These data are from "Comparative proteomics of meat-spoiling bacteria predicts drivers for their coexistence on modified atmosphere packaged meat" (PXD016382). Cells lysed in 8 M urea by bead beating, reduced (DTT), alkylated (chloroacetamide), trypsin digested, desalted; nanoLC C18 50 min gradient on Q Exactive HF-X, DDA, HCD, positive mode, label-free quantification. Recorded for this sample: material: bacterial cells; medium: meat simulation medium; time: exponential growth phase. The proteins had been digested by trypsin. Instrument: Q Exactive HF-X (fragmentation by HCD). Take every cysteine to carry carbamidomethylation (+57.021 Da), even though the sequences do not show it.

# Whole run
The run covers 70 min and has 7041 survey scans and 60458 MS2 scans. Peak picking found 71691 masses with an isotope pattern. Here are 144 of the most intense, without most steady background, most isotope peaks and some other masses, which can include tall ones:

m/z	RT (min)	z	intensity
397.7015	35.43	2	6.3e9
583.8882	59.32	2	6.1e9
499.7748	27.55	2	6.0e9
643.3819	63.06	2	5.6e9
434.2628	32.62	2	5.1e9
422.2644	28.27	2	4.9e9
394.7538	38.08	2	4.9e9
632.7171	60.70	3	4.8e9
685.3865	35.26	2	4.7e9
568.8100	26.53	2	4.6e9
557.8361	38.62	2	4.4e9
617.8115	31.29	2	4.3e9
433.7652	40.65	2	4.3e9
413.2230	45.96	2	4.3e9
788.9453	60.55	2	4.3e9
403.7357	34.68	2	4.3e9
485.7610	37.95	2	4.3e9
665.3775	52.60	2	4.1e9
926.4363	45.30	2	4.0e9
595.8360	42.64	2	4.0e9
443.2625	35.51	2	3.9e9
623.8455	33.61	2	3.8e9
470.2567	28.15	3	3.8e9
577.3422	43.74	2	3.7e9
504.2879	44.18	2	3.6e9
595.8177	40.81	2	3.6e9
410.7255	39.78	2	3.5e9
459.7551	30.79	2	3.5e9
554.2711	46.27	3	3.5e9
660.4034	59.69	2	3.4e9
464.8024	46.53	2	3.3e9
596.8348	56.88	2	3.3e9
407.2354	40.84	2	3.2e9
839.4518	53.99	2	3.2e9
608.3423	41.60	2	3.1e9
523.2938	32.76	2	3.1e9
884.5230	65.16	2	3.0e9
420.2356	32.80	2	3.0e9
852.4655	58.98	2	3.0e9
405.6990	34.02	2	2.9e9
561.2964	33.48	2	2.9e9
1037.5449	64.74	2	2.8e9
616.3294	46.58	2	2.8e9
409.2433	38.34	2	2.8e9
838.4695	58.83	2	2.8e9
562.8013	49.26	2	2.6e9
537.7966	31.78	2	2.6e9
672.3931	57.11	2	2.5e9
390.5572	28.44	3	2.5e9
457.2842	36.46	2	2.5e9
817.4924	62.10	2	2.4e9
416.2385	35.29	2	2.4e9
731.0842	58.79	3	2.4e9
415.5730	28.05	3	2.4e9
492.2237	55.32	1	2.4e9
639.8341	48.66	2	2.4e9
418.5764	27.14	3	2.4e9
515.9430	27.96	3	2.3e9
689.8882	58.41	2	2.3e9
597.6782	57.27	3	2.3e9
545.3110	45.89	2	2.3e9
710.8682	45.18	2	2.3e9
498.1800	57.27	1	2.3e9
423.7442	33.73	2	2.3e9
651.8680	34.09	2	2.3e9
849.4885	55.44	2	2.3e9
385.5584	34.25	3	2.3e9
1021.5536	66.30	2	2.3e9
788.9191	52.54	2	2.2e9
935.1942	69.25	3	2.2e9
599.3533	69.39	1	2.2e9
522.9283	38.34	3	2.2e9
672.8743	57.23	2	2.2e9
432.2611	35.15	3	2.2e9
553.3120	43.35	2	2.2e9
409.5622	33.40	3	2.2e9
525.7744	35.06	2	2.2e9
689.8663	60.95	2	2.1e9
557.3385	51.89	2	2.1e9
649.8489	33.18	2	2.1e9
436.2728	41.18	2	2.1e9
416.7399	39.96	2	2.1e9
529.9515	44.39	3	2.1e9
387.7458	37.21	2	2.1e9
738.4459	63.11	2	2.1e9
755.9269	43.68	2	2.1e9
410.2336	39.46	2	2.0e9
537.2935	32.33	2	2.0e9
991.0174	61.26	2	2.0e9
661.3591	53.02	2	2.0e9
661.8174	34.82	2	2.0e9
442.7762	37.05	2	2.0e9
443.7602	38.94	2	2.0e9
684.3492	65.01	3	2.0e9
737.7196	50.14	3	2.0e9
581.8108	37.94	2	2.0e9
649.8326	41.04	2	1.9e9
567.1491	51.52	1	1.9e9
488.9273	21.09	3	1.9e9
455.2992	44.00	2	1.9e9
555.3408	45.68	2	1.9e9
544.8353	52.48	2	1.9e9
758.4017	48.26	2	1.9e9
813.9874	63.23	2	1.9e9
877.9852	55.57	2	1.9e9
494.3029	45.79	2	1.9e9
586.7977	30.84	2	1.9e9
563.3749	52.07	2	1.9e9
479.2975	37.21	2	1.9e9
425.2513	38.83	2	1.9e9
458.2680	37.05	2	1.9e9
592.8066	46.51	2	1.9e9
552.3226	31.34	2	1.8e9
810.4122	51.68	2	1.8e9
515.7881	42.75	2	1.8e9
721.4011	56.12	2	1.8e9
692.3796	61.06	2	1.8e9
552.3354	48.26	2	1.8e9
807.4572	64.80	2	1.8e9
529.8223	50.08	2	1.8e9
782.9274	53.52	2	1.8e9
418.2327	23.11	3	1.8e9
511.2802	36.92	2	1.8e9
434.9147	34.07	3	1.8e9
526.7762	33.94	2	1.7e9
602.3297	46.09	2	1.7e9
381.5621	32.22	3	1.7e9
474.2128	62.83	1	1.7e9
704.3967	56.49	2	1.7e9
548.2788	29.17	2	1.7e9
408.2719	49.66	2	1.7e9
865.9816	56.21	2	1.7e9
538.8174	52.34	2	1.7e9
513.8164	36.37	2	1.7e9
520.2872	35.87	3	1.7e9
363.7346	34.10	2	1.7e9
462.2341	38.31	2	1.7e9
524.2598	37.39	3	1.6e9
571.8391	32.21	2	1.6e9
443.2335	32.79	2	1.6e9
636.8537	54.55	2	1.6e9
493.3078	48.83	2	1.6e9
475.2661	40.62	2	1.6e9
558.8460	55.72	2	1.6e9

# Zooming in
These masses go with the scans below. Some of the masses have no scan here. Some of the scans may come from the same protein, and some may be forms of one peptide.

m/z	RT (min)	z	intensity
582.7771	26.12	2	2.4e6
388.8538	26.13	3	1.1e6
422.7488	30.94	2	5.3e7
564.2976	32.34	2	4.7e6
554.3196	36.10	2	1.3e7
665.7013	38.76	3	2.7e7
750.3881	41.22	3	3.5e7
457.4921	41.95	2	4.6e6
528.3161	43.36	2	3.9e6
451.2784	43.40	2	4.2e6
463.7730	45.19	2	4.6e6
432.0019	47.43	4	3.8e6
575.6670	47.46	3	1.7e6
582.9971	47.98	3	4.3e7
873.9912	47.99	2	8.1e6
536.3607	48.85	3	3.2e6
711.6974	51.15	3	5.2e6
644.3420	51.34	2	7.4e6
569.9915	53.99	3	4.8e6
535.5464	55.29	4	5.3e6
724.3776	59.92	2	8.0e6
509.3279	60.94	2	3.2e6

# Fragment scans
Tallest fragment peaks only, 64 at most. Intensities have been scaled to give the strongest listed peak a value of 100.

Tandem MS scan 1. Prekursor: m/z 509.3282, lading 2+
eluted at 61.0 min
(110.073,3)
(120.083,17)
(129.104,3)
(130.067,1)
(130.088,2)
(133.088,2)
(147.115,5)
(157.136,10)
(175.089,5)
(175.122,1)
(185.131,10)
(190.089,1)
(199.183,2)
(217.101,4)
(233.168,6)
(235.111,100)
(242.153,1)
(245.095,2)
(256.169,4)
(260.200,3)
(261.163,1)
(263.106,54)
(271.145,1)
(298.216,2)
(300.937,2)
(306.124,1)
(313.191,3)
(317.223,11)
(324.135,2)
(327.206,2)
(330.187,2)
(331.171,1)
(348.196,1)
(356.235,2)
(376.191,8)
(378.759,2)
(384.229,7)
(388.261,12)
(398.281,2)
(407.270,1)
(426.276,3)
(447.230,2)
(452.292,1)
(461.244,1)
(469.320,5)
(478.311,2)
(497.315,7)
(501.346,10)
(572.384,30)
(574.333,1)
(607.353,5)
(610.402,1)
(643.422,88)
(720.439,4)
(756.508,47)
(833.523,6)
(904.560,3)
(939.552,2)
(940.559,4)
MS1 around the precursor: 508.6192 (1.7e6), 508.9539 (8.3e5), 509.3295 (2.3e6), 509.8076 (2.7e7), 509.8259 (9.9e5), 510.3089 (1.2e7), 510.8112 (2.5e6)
Ions assigned: 147.115 = y(1) +K; 260.200 = y(2) +I; 407.270 = y(3) +F; 478.311 = y(4) +A; 607.353 = y(5) +E; 720.439 = y(6) +I; 833.523 = y(7) +L; 904.560 = y(8) +A; 185.131 = b(2) +LA; 298.216 = b(3) +L; 129.104 = y(1)-18; 130.088 = y(1)-17; 157.136 = a(2); 120.083 = imm. F
ID: LALIEAFIK
P(correct): 90%
Source protein: Epoxyqueuosine reductase (queG, A0A1D2KBD5)
Likely also present: DFIAALAGLK/2 at m/z 509.81, with 263.106 = b(2); 317.223 = y(3); 376.191 = b(3); 388.261 = y(4); 447.230 = b(4); 501.346 = y(5); 572.384 = y(6); 643.422 = y(7); 756.508 = y(8)

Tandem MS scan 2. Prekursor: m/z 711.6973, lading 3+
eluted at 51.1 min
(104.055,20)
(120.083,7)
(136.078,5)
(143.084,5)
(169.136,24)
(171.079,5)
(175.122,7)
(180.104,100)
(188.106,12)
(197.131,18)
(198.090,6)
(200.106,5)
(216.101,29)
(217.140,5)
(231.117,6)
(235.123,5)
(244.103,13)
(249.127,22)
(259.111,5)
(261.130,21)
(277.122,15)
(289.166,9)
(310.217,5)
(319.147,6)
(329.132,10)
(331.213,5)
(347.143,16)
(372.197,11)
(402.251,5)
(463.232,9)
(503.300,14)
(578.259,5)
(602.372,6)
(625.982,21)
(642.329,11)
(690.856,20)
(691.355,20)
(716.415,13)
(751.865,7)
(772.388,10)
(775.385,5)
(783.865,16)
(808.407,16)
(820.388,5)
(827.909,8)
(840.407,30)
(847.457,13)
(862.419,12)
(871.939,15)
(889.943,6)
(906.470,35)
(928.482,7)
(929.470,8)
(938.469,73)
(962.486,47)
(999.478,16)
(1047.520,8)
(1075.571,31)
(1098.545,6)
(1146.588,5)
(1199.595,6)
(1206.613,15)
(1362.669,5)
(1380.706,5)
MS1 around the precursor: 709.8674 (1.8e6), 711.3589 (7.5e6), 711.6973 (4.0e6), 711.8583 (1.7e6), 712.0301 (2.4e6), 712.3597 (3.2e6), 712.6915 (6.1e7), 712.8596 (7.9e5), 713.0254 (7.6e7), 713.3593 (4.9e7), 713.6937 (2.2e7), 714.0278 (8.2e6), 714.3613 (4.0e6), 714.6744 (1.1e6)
Ions assigned: 175.122 = y(1) +R; 463.232 = y(5); 578.259 = y(6) +D; 820.388 = y(8) +EL; 1047.520 = y(10) +NI; 1146.588 = y(11) +V; 642.329 = y(12)(2+) +H; 1380.706 = y(13) +P; 690.856 = y(13)(2+); 772.388 = y(14)(2+) +Y; 871.939 = y(16)(2+) +AQ; 928.482 = y(17)(2+) +I; 277.122 = b(2) +EF; 1199.595 = b(10); 827.909 = y(15)-17(2+); 259.111 = b(2)-18; 372.197 = b(3)-18; 249.127 = a(2); 120.083 = imm. F; 136.078 = imm. Y; 691.355 = y(13)(2+) M+1
ID: EFIAQYPHVNIELDSGGSR with an M+1 precursor
P(correct): 99%
Source protein: LysR family transcriptional regulator (ccpC, A0A1D2JZU7)

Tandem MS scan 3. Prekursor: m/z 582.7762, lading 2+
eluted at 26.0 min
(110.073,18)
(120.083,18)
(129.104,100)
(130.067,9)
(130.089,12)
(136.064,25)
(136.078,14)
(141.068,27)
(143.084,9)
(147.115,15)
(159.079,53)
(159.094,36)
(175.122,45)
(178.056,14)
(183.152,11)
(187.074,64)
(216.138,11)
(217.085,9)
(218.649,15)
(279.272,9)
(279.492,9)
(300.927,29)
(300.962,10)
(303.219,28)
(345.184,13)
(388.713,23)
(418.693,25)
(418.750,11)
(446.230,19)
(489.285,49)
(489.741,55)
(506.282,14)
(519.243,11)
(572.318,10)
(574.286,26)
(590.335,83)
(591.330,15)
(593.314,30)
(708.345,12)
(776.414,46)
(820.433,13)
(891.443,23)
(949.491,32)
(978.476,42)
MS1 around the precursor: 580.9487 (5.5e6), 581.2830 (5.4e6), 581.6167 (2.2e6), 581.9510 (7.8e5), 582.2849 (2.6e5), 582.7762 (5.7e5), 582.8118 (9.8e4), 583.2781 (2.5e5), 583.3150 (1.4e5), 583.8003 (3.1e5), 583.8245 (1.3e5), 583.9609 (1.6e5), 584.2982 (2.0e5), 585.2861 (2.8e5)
Ions assigned: 175.122 = y(1) +R; 303.219 = y(2) +K; 489.285 = y(4) +GE; 590.335 = y(5) +T; 776.414 = y(6) +W; 388.713 = y(6)(2+); 891.443 = y(7) +D; 446.230 = y(7)(2+); 978.476 = y(8) +S; 489.741 = y(8)(2+); 187.074 = b(2) +GE; 572.318 = y(5)-18; 159.079 = a(2); 217.085 = internal-ES; 159.094 = imm. W
ID: GESDWTGEKR
P(correct): 99%
Source protein: LysR family transcriptional regulator (ccpC, A0A1D2JZU7)

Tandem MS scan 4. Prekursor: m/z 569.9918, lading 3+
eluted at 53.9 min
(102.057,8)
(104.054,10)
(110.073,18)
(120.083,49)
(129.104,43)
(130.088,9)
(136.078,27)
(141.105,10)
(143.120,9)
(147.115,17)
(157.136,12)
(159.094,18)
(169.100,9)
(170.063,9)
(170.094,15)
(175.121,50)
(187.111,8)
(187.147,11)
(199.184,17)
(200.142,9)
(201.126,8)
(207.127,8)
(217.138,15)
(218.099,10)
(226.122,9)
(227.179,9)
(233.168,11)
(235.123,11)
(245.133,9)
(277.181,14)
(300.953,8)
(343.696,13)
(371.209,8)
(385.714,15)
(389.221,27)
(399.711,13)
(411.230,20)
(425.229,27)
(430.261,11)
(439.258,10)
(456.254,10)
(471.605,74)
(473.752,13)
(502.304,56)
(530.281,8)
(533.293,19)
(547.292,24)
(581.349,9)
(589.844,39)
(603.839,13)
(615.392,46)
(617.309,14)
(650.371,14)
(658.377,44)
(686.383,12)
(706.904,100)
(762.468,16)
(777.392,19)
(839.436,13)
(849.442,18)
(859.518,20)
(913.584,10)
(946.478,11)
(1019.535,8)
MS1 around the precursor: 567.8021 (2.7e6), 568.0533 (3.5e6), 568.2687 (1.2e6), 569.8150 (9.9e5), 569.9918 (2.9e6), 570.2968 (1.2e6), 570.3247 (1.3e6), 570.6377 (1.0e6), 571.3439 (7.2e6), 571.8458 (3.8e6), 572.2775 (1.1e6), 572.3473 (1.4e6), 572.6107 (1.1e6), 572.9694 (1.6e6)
Ions assigned: 175.121 = y(1) +R; 389.221 = y(3) +VD; 502.304 = y(4) +L; 615.392 = y(5) +L; 762.468 = y(6) +F; 859.518 = y(7) +P; 430.261 = y(7)(2+); 589.844 = y(9)(2+) +RY; 658.377 = y(10)(2+) +H; 706.904 = y(11)(2+) +P; 471.605 = y(11)(3+); 530.281 = b(5); 686.383 = b(6) +R; 343.696 = b(6)(2+); 849.442 = b(7) +Y; 425.229 = b(7)(2+); 473.752 = b(8)(2+) +P; 547.292 = b(9)(2+) +F; 603.839 = b(10)(2+) +L; 371.209 = y(3)-18; 199.184 = internal-LL-28; 207.127 = internal-PH-28; 217.138 = internal-PF-28; 227.179 = internal-LL; 235.123 = internal-PH; 245.133 = internal-PF; 110.073 = imm. H; 120.083 = imm. F; 136.078 = imm. Y
ID: (pyro)-QALPHRYPFLLVDR
P(correct): 99%
Source protein: 3-hydroxyacyl-[acyl-carrier-protein] dehydratase FabZ (fabZ, A0A1D2K5T4)

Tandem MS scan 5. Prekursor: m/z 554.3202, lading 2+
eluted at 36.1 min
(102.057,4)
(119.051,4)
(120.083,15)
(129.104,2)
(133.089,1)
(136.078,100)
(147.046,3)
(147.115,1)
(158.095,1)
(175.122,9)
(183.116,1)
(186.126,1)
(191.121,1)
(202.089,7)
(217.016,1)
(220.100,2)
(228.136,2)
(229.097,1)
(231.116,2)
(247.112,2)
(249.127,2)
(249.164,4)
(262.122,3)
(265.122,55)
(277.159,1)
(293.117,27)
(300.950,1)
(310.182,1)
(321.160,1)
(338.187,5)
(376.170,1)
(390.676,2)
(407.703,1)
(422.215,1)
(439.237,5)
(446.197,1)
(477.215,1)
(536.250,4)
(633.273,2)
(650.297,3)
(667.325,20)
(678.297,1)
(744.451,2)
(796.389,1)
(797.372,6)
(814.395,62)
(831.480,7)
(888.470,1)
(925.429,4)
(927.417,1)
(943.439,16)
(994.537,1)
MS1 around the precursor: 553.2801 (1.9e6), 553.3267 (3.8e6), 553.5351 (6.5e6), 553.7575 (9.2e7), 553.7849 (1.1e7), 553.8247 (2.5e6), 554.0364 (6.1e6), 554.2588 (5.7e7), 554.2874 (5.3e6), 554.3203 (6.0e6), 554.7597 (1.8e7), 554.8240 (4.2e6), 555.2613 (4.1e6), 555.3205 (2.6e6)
Ions assigned: 175.122 = y(1) +R; 744.451 = y(7); 831.480 = y(8) +S; 994.537 = y(9) +Y; 277.159 = b(2) +IY; 158.095 = y(1)-17; 249.164 = a(2); 136.078 = imm. Y
ID: IYSGTIVAQR
P(correct): 90%
Source protein: LysR family transcriptional regulator (ccpC, A0A1D2JZU7)

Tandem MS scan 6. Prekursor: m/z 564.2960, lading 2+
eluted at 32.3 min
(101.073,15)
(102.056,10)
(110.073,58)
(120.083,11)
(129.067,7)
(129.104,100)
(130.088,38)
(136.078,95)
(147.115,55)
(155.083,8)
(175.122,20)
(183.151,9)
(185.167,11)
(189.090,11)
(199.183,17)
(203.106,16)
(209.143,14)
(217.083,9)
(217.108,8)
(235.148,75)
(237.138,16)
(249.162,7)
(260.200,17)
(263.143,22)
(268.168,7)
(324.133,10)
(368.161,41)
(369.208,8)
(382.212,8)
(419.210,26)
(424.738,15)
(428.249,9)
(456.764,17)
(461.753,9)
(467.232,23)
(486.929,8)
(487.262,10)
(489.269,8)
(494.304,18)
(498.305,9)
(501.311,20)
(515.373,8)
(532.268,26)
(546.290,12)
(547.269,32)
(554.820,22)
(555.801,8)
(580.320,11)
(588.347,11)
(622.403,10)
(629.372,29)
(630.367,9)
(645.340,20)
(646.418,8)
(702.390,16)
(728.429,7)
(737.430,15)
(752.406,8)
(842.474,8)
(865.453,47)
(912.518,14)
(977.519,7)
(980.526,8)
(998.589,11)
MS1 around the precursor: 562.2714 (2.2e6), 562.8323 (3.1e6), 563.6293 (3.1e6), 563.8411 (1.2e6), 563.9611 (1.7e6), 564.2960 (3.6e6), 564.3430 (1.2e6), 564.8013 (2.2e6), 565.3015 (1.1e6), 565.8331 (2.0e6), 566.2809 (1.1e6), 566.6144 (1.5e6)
Ions assigned: 147.115 = y(1) +K; 501.311 = y(5); 588.347 = y(6) +S; 702.390 = y(7) +N; 865.453 = y(8) +Y; 263.143 = b(2) +YV; 129.104 = y(1)-18; 130.088 = y(1)-17; 235.148 = a(2); 136.078 = imm. Y
ID: YVYNSPGTVK
P(correct): 90%
Source protein: Phage tail protein (CNY62_02420, A0A291BVX9)
Likely also present: TEHVIEDQDKAYLK/3 at m/z 563.63, with 260.200 = y(2); 368.161 = b(3); 467.232 = b(4); 494.304 = y(4); 580.320 = b(5); 622.403 = y(5); 737.430 = y(6)

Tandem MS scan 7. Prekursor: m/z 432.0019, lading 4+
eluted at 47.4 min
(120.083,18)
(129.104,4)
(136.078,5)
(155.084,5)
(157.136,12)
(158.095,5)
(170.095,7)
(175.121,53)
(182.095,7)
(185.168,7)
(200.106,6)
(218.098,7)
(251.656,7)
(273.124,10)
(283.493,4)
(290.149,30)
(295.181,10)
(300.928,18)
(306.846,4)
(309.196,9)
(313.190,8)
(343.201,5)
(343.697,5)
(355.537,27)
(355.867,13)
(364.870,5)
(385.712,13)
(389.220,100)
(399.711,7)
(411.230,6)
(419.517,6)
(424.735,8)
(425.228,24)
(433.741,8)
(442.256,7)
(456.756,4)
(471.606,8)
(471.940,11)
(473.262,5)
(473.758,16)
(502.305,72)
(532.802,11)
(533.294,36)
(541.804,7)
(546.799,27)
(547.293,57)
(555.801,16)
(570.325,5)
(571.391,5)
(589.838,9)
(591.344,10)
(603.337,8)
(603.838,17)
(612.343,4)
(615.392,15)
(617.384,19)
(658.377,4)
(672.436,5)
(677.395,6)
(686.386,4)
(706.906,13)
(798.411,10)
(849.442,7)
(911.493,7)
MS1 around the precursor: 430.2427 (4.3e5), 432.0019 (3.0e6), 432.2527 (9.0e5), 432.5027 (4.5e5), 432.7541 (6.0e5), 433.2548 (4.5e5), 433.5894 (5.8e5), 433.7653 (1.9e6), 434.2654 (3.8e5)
Against scan 4, the neutral mass is about 17.02 Da heavier. Shared peaks include scan 4's y(1), y(3), y(4), y(5), y(9)(2+), y(10)(2+), y(11)(2+) and y(11)(3+). Shifted by that mass, divided by the ion's charge: that scan's b(7)(2+) to 433.741, b(9)(2+) to 555.801, b(10)(2+) to 612.343.
Ions assigned: 175.121 = y(1) +R; 290.149 = y(2) +D; 389.220 = y(3) +V; 502.305 = y(4) +L; 251.656 = y(4)(2+); 615.392 = y(5) +L; 589.838 = y(9)(2+); 658.377 = y(10)(2+) +H; 706.906 = y(11)(2+) +P; 471.606 = y(11)(3+); 200.106 = b(2) +QA; 313.190 = b(3) +L; 433.741 = b(7)(2+); 555.801 = b(9)(2+) +PF; 612.343 = b(10)(2+) +L; 158.095 = y(1)-17; 273.124 = y(2)-17; 182.095 = b(2)-18; 295.181 = b(3)-18; 686.386 = b(6)-17; 343.201 = b(6)-18(2+); 343.697 = b(6)-17(2+); 849.442 = b(7)-17; 424.735 = b(7)-18(2+); 425.228 = b(7)-17(2+); 473.262 = b(8)-18(2+); 473.758 = b(8)-17(2+); 546.799 = b(9)-18(2+); 547.293 = b(9)-17(2+); 603.337 = b(10)-18(2+); 603.838 = b(10)-17(2+); 798.411 = internal-PHRYPF; 120.083 = imm. F; 136.078 = imm. Y; 471.940 = y(11)(3+) M+1
ID: QALPHRYPFLLVDR
P(correct): 99%
Source protein: 3-hydroxyacyl-[acyl-carrier-protein] dehydratase FabZ (fabZ, A0A1D2K5T4)

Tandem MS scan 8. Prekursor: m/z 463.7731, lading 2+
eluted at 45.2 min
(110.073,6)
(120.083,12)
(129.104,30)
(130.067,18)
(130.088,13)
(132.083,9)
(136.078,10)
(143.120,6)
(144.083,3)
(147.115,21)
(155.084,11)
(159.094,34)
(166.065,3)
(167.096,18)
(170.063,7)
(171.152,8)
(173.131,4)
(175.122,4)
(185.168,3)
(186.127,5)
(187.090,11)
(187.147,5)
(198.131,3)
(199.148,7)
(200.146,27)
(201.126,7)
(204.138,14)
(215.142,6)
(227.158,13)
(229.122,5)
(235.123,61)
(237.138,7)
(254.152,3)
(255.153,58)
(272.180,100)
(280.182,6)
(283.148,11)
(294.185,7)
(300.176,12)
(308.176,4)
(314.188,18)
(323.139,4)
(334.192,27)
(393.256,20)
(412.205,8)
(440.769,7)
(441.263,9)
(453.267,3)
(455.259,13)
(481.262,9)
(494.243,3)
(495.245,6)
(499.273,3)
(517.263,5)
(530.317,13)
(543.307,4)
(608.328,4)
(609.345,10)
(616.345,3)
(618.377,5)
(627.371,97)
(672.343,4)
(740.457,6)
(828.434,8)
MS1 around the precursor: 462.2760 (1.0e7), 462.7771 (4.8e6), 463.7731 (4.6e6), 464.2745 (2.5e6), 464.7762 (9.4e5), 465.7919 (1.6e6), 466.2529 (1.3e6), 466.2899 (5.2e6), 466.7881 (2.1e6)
Ions assigned: 147.115 = y(1) +K; 294.185 = y(2) +F; 393.256 = y(3) +V; 530.317 = y(4) +H; 627.371 = y(5) +P; 314.188 = y(5)(2+); 740.457 = y(6) +L; 300.176 = b(2) +WL; 129.104 = y(1)-18; 130.088 = y(1)-17; 308.176 = b(5)-18(2+); 272.180 = a(2); 455.259 = prec-17(2+); 235.123 = internal-PH; 237.138 = internal-HV; 334.192 = internal-PHV; 481.262 = internal-PHVF; 110.073 = imm. H; 120.083 = imm. F; 159.094 = imm. W
ID: WLPHVFK
P(correct): 99%
Source protein: LysR family transcriptional regulator (ccpC, A0A1D2JZU7)

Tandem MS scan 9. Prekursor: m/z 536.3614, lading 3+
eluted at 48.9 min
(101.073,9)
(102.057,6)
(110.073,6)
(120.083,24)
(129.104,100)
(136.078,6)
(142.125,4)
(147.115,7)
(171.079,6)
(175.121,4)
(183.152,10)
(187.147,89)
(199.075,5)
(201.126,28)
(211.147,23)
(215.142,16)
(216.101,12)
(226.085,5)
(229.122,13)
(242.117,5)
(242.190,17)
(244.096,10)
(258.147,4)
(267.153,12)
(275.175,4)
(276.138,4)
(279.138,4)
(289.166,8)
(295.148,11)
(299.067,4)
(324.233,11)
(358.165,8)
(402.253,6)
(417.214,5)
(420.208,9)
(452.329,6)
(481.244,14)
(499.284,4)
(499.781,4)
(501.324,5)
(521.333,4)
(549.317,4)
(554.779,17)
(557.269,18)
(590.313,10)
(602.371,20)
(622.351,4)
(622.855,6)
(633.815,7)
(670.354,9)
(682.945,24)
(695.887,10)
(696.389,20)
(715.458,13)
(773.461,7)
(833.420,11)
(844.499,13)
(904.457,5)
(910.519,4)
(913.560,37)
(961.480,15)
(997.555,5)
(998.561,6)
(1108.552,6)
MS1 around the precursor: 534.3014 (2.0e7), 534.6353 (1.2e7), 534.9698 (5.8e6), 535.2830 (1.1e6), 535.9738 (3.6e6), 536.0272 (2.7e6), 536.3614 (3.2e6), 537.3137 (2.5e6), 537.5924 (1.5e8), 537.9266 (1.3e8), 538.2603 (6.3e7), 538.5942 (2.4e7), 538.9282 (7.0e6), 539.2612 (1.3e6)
Ions assigned: 175.121 = y(1) +R; 289.166 = y(2) +N; 913.560 = y(8); 521.333 = y(9)(2+) +K; 682.945 = y(12)(2+) +PLL; 242.190 = b(2) +IK; 452.329 = b(4) +PL
ID: IKPLLKPLLTISNR with an M+1 precursor
P(correct): 85%
Source protein: Epoxyqueuosine reductase (queG, A0A1D2KBD5)

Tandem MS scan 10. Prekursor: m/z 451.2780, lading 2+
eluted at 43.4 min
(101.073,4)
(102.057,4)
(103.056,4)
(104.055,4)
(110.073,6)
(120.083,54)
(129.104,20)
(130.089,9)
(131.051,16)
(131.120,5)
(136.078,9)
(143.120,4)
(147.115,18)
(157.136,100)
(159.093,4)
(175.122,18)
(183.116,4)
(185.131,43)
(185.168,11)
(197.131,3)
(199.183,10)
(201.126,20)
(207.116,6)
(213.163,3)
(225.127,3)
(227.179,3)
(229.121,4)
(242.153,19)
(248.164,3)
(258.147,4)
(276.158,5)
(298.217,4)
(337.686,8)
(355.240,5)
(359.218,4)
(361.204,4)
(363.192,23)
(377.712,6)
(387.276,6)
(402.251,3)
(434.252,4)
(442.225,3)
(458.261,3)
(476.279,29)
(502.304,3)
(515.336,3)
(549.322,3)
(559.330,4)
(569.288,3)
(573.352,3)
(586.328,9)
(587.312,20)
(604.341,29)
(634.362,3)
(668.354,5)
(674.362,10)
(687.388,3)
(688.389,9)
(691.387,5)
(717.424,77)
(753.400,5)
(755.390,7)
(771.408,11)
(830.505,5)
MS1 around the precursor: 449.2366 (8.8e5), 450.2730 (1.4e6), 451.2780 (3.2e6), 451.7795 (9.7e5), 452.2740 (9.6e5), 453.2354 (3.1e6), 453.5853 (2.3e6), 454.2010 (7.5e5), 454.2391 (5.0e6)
Ions assigned: 147.115 = y(1) +K; 276.158 = y(2) +E; 363.192 = y(3) +S; 476.279 = y(4) +L; 604.341 = y(5) +Q; 717.424 = y(6) +L; 359.218 = y(6)(2+); 830.505 = y(7) +L; 185.131 = b(2) +AL; 298.217 = b(3) +L; 129.104 = y(1)-18; 130.089 = y(1)-17; 258.147 = y(2)-18; 586.328 = y(5)-18; 587.312 = y(5)-17; 157.136 = a(2); 183.116 = internal-LS-18; 199.183 = internal-LL-28; 201.126 = internal-LS; 227.179 = internal-LL; 242.153 = internal-LQ; 355.240 = internal-LLQ; 101.073 = imm. Q; 102.057 = imm. E
ID: ALLQLSEK
P(correct): 99%
Source protein: Epoxyqueuosine reductase (queG, A0A1D2KBD5)

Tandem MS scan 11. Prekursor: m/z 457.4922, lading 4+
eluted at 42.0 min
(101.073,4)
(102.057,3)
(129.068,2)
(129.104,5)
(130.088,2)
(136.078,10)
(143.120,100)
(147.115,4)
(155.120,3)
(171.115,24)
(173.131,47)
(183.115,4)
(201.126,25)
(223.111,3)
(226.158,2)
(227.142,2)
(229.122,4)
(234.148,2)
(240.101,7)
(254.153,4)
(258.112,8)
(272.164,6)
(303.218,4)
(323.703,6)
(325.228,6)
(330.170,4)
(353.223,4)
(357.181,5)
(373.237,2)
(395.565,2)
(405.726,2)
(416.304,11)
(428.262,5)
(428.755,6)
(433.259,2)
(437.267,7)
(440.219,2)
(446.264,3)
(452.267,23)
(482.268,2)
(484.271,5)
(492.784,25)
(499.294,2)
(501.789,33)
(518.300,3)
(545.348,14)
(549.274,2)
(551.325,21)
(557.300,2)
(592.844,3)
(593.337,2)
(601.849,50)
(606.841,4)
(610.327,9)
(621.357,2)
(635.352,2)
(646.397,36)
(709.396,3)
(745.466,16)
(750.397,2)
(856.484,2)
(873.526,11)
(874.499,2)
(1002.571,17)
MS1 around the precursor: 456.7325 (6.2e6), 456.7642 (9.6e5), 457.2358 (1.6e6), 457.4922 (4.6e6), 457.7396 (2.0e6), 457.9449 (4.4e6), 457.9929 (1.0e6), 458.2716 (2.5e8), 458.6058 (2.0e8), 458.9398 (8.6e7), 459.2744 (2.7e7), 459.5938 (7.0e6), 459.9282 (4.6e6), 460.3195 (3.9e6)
Ions assigned: 303.218 = y(2) +KR; 545.348 = y(4) +LE; 646.397 = y(5) +T; 323.703 = y(5)(2+); 171.115 = b(2) +IG; 452.267 = y(7)-18(2+); 143.120 = a(2); 101.073 = imm. Q; 102.057 = imm. E; 136.078 = imm. Y
ID: IGFTHADYFQTLEKR with an M+1 precursor
P(correct): 30%
Source protein: Epoxyqueuosine reductase (queG, A0A1D2KBD5), if the peptide is right

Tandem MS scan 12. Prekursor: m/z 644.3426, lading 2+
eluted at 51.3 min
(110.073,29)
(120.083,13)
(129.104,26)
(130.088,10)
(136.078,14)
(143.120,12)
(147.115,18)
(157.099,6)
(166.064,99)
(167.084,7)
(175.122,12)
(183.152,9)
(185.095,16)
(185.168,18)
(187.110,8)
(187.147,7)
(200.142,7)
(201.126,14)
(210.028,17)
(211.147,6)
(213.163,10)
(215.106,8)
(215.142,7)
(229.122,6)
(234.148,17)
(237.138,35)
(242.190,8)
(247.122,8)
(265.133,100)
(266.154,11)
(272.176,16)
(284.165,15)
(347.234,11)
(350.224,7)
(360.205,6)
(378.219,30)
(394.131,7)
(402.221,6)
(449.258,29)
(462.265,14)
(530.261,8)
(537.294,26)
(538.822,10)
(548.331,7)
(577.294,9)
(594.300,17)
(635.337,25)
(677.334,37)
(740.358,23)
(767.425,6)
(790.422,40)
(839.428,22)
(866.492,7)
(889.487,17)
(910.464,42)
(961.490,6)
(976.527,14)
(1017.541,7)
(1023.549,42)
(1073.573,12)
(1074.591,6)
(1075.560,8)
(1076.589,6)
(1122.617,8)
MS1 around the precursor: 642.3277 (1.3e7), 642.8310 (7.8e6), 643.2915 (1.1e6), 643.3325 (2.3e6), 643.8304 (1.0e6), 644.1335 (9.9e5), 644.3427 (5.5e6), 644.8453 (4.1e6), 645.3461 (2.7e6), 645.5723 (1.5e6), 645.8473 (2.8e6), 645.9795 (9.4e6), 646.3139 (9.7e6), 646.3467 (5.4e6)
Ions assigned: 175.122 = y(1) +R; 272.176 = y(2) +P; 530.261 = y(4) +EE; 677.334 = y(5) +F; 790.422 = y(6) +I; 889.487 = y(7) +V; 976.527 = y(8) +S; 1073.573 = y(9) +P; 537.294 = y(9)(2+); 215.106 = b(2) +VD; 187.110 = a(2); 284.165 = a(3); 635.337 = prec-18(2+); 120.083 = imm. F
ID: VDPSVIFEEPR
P(correct): 99%
Source protein: Epoxyqueuosine reductase (queG, A0A1D2KBD5)

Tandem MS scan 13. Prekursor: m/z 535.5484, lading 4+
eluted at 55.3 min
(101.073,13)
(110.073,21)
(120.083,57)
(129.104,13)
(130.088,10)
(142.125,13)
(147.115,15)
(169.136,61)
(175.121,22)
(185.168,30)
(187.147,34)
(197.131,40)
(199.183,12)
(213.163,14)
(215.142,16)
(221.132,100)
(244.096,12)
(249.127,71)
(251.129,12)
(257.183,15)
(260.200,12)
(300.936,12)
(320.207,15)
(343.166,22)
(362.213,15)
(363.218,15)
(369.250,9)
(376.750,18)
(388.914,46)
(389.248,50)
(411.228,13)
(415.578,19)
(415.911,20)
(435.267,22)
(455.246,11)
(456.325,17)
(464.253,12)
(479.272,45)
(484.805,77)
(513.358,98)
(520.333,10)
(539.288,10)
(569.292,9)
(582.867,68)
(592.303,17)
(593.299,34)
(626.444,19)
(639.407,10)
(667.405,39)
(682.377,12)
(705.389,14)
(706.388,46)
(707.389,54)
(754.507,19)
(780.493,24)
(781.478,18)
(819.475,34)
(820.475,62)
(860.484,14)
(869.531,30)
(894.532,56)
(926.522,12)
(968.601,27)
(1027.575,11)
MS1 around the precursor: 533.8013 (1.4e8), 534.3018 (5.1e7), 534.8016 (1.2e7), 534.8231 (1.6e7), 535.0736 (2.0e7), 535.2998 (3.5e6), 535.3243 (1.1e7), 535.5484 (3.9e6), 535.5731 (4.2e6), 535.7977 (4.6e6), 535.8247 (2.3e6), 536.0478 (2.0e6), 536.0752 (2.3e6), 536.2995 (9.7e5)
Ions assigned: 147.115 = y(1) +K; 260.200 = y(2) +I; 456.325 = y(4) +PV; 926.522 = y(8); 1027.575 = y(9) +T; 215.142 = b(2) +LT; 362.213 = b(3) +F; 129.104 = y(1)-18; 130.088 = y(1)-17; 197.131 = b(2)-18; 187.147 = a(2); 110.073 = imm. H; 120.083 = imm. F
ID: LTFAAEHDLLTGFEHPVIK with an M+1 precursor
P(correct): 90%
Source protein: Epoxyqueuosine reductase (queG, A0A1D2KBD5)

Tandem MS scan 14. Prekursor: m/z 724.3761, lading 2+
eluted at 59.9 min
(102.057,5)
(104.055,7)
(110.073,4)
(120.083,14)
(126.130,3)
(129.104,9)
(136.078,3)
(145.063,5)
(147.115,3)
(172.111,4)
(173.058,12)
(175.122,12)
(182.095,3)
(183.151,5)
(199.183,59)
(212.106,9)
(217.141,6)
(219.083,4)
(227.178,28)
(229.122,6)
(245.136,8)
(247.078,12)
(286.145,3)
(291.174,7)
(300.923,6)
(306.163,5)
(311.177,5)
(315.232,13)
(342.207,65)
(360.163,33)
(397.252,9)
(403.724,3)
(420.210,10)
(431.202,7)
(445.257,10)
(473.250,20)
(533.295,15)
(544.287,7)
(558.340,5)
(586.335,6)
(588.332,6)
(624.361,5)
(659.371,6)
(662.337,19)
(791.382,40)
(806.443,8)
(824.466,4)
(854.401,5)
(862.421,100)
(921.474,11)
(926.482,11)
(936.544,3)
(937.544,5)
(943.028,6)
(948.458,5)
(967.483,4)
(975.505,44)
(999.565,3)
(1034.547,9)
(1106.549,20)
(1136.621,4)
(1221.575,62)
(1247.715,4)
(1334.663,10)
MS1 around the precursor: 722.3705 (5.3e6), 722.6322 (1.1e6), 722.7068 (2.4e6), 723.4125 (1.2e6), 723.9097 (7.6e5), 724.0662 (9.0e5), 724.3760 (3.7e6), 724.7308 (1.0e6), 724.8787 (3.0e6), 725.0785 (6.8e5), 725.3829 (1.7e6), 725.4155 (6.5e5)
Ions assigned: 175.122 = y(1) +R; 306.163 = y(2) +M; 420.210 = y(3) +N; 533.295 = y(4) +L; 662.337 = y(5) +E; 791.382 = y(6) +E; 862.421 = y(7) +A; 975.505 = y(8) +L; 1106.549 = y(9) +M; 1221.575 = y(10) +D; 1334.663 = y(11) +L; 227.178 = b(2) +IL; 342.207 = b(3) +D; 473.250 = b(4) +M; 586.335 = b(5) +L; 199.183 = a(2); 445.257 = a(4); 558.340 = a(5); 217.141 = internal-ML-28; 219.083 = internal-DM-28; 229.122 = internal-LD; 245.136 = internal-ML; 247.078 = internal-DM; 360.163 = internal-LDM; 431.202 = internal-DMLA; 102.057 = imm. E; 104.055 = imm. M
ID: ILDMLAEELNMR
P(correct): 99%
Source protein: LysR family transcriptional regulator (ccpC, A0A1D2JZU7)

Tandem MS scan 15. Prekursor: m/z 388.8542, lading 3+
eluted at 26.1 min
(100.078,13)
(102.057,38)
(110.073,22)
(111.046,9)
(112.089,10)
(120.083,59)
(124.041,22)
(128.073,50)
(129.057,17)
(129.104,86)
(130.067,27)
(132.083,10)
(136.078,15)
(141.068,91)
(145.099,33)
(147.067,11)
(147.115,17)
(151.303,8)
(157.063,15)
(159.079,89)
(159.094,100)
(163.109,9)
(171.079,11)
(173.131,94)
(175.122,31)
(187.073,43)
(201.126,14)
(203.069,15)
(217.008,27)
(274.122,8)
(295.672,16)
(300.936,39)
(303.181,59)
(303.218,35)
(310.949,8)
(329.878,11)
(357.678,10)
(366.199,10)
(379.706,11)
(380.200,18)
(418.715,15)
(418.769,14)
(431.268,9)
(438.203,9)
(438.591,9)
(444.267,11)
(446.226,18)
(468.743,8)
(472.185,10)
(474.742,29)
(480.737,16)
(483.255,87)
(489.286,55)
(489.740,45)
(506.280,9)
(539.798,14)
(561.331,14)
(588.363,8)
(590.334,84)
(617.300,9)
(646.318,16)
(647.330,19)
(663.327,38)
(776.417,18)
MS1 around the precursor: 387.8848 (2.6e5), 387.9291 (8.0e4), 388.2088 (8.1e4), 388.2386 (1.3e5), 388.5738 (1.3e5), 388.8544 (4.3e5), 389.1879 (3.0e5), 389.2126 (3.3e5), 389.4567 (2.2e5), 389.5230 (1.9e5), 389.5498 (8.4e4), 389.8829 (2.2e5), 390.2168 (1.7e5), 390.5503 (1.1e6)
The same neutral mass as scan 3, at another charge and at about the same time. Shared peaks include scan 3's b(2), y(1), y(2), y(4), y(5), y(6), y(7)(2+) and y(8)(2+).
Ions assigned: 175.122 = y(1) +R; 303.218 = y(2) +K; 489.286 = y(4) +GE; 590.334 = y(5) +T; 295.672 = y(5)(2+); 776.417 = y(6) +W; 446.226 = y(7)(2+) +D; 489.740 = y(8)(2+) +S; 187.073 = b(2) +GE; 379.706 = y(6)-18(2+); 380.200 = y(6)-17(2+); 480.737 = y(8)-18(2+); 159.079 = a(2); 102.057 = imm. E; 112.089 = imm. R-17; 159.094 = imm. W
ID: GESDWTGEKR
P(correct): 99%
Source protein: LysR family transcriptional regulator (ccpC, A0A1D2JZU7)

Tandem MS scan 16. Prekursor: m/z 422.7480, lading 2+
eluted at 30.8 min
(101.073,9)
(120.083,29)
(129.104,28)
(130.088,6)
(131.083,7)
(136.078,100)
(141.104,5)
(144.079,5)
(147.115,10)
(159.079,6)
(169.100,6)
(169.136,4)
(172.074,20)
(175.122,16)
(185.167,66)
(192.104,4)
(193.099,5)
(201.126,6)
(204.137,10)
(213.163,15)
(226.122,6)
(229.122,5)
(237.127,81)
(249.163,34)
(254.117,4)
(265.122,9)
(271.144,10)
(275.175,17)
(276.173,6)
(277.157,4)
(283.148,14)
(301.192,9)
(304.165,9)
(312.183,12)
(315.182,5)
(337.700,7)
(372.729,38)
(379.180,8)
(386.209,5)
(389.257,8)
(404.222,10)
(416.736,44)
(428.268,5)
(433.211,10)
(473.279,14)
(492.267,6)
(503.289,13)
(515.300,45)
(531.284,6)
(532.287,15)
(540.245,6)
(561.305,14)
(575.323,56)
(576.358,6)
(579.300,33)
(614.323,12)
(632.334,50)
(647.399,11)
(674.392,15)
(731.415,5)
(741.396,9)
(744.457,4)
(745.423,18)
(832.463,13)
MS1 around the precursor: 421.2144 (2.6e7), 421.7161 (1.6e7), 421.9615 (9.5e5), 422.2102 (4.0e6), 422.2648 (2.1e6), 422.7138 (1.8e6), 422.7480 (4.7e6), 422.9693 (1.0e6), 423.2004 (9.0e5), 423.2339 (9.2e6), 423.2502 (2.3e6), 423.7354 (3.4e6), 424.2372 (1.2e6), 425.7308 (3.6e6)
Ions assigned: 147.115 = y(1) +K; 204.137 = y(2) +G; 275.175 = y(3) +A; 404.222 = y(4) +E; 503.289 = y(5) +V; 632.334 = y(6) +E; 745.423 = y(7) +I; 213.163 = b(2) +VI; 129.104 = y(1)-18; 130.088 = y(1)-17; 386.209 = y(4)-18; 614.323 = y(6)-18; 185.167 = a(2)
ID: VIEVEAGK
P(correct): 99%
Source protein: 3-hydroxyacyl-[acyl-carrier-protein] dehydratase FabZ (fabZ, A0A1D2K5T4)
Likely also present: NGVGELTR/2 at m/z 423.23, with 172.074 = b(2); 175.122 = y(1); 271.144 = b(3); 276.173 = y(2); 389.257 = y(3); 575.323 = y(5); 674.392 = y(6); 731.415 = y(7)

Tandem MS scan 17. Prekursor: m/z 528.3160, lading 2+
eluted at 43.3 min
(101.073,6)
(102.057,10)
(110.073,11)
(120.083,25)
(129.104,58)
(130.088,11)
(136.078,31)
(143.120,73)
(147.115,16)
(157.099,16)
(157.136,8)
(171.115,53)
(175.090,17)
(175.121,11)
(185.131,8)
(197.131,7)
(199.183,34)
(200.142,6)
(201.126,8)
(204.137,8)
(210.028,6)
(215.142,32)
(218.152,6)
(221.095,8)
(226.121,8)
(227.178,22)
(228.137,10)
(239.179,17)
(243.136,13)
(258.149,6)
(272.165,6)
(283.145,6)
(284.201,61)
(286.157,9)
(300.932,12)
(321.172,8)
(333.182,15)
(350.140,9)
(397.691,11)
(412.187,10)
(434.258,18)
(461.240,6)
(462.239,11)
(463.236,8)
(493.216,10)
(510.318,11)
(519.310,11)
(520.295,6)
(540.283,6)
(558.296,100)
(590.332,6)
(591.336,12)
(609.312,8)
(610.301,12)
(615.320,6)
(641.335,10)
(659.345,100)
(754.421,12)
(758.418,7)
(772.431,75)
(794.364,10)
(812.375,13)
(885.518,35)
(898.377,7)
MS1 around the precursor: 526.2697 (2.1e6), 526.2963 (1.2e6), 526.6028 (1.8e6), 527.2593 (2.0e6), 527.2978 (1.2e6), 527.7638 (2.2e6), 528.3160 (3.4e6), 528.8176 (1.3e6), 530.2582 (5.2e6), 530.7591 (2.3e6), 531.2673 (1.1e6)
Ions assigned: 147.115 = y(1) +K; 333.182 = y(3) +GE; 461.240 = y(4) +Q; 558.296 = y(5) +P; 659.345 = y(6) +T; 772.431 = y(7) +L; 885.518 = y(8) +L; 171.115 = b(2) +GL; 284.201 = b(3) +L; 129.104 = y(1)-18; 130.088 = y(1)-17; 258.149 = y(2)-18; 540.283 = y(5)-18; 641.335 = y(6)-18; 321.172 = y(6)-18(2+); 754.421 = y(7)-18; 434.258 = y(8)-18(2+); 143.120 = a(2); 519.310 = prec-18(2+); 197.131 = internal-LT-18; 199.183 = internal-LL-28; 215.142 = internal-LT; 226.121 = internal-PQ; 227.178 = internal-LL; 283.145 = internal-PQG; 412.187 = internal-PQGE; 101.073 = imm. Q; 102.057 = imm. E
ID: GLLLTPQGEK
P(correct): 99%
Source protein: LysR family transcriptional regulator (ccpC, A0A1D2JZU7)

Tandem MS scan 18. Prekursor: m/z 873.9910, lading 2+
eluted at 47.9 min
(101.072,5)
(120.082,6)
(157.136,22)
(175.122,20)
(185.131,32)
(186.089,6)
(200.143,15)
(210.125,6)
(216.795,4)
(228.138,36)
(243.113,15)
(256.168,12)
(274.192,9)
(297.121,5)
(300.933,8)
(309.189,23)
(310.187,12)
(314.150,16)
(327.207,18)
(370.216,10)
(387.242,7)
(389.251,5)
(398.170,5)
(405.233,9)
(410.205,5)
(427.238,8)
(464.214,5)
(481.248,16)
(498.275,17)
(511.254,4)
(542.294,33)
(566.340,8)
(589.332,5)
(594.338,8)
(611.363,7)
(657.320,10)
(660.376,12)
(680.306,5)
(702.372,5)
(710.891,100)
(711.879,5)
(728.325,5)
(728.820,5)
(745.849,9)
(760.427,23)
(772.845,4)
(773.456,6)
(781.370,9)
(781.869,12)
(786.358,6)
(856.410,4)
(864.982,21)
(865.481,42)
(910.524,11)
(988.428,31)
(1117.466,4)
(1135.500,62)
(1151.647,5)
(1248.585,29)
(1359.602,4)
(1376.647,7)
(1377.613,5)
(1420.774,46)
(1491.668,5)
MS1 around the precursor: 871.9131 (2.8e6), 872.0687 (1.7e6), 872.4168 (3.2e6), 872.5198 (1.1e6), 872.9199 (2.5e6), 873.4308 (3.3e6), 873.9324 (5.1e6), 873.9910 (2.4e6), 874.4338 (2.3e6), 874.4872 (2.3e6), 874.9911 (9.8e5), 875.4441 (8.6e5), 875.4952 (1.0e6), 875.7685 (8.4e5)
Ions assigned: 175.122 = y(1) +R; 660.376 = y(6); 773.456 = y(7) +L; 910.524 = y(8) +H; 1420.774 = y(13); 710.891 = y(13)(2+); 760.427 = y(14)(2+) +V; 228.138 = b(2) +QV; 327.207 = b(3) +V; 702.372 = y(13)-17(2+); 210.125 = b(2)-18; 101.072 = a(1); 200.143 = a(2); 864.982 = prec-18(2+); 865.481 = prec-17(2+); 157.136 = internal-LA-28; 185.131 = internal-LA; 256.168 = internal-LAA; 398.170 = internal-PGDQ
ID: QVVPGDQLHLAAEITR
P(correct): 99%
Source protein: 3-hydroxyacyl-[acyl-carrier-protein] dehydratase FabZ (fabZ, A0A1D2K5T4)

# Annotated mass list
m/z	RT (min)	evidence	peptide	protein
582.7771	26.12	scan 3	GESDWTGEKR	ccpC
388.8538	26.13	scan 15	GESDWTGEKR	ccpC
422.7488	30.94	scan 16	VIEVEAGK	fabZ
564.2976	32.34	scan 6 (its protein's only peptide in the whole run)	YVYNSPGTVK	Phage tail protein (A0A291BVX9) (rests on one peptide)
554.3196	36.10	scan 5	IYSGTIVAQR	ccpC
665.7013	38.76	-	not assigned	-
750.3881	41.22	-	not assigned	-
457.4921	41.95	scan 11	IGFTHADYFQTLEKR with an M+1 precursor (only a guess)	queG, if the peptide is right
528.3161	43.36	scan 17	GLLLTPQGEK	ccpC
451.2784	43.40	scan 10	ALLQLSEK	queG
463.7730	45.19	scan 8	WLPHVFK	ccpC
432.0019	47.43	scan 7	QALPHRYPFLLVDR	fabZ
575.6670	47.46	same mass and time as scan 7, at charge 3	QALPHRYPFLLVDR	fabZ
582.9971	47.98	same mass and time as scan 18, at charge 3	QVVPGDQLHLAAEITR	fabZ
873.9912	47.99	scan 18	QVVPGDQLHLAAEITR	fabZ
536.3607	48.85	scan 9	IKPLLKPLLTISNR with an M+1 precursor	queG
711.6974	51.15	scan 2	EFIAQYPHVNIELDSGGSR with an M+1 precursor	ccpC
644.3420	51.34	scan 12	VDPSVIFEEPR	queG
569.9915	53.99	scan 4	(pyro)-QALPHRYPFLLVDR	fabZ
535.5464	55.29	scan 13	LTFAAEHDLLTGFEHPVIK with an M+1 precursor	queG
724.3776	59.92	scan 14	ILDMLAEELNMR	ccpC
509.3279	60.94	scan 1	LALIEAFIK	queG

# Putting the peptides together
- Scans 1, 9, 10, 12 and 13: 5 peptides of Epoxyqueuosine reductase (queG, A0A1D2KBD5). These scans cover residues 37-55, 58-68, 113-121, 268-281 and 371-378 of its 382 residues. Scan 11 may belong here too.
- Scans 2, 3, 5, 8, 14, 15 and 17: 6 peptides of LysR family transcriptional regulator (ccpC, A0A1D2JZU7). These scans cover residues 8-19, 54-63, 95-130 and 148-157 of its 296 residues.
- Scans 4, 7, 16 and 18: 3 peptides of 3-hydroxyacyl-[acyl-carrier-protein] dehydratase FabZ (fabZ, A0A1D2K5T4). These scans cover residues 9-30 and 95-110 of its 141 residues.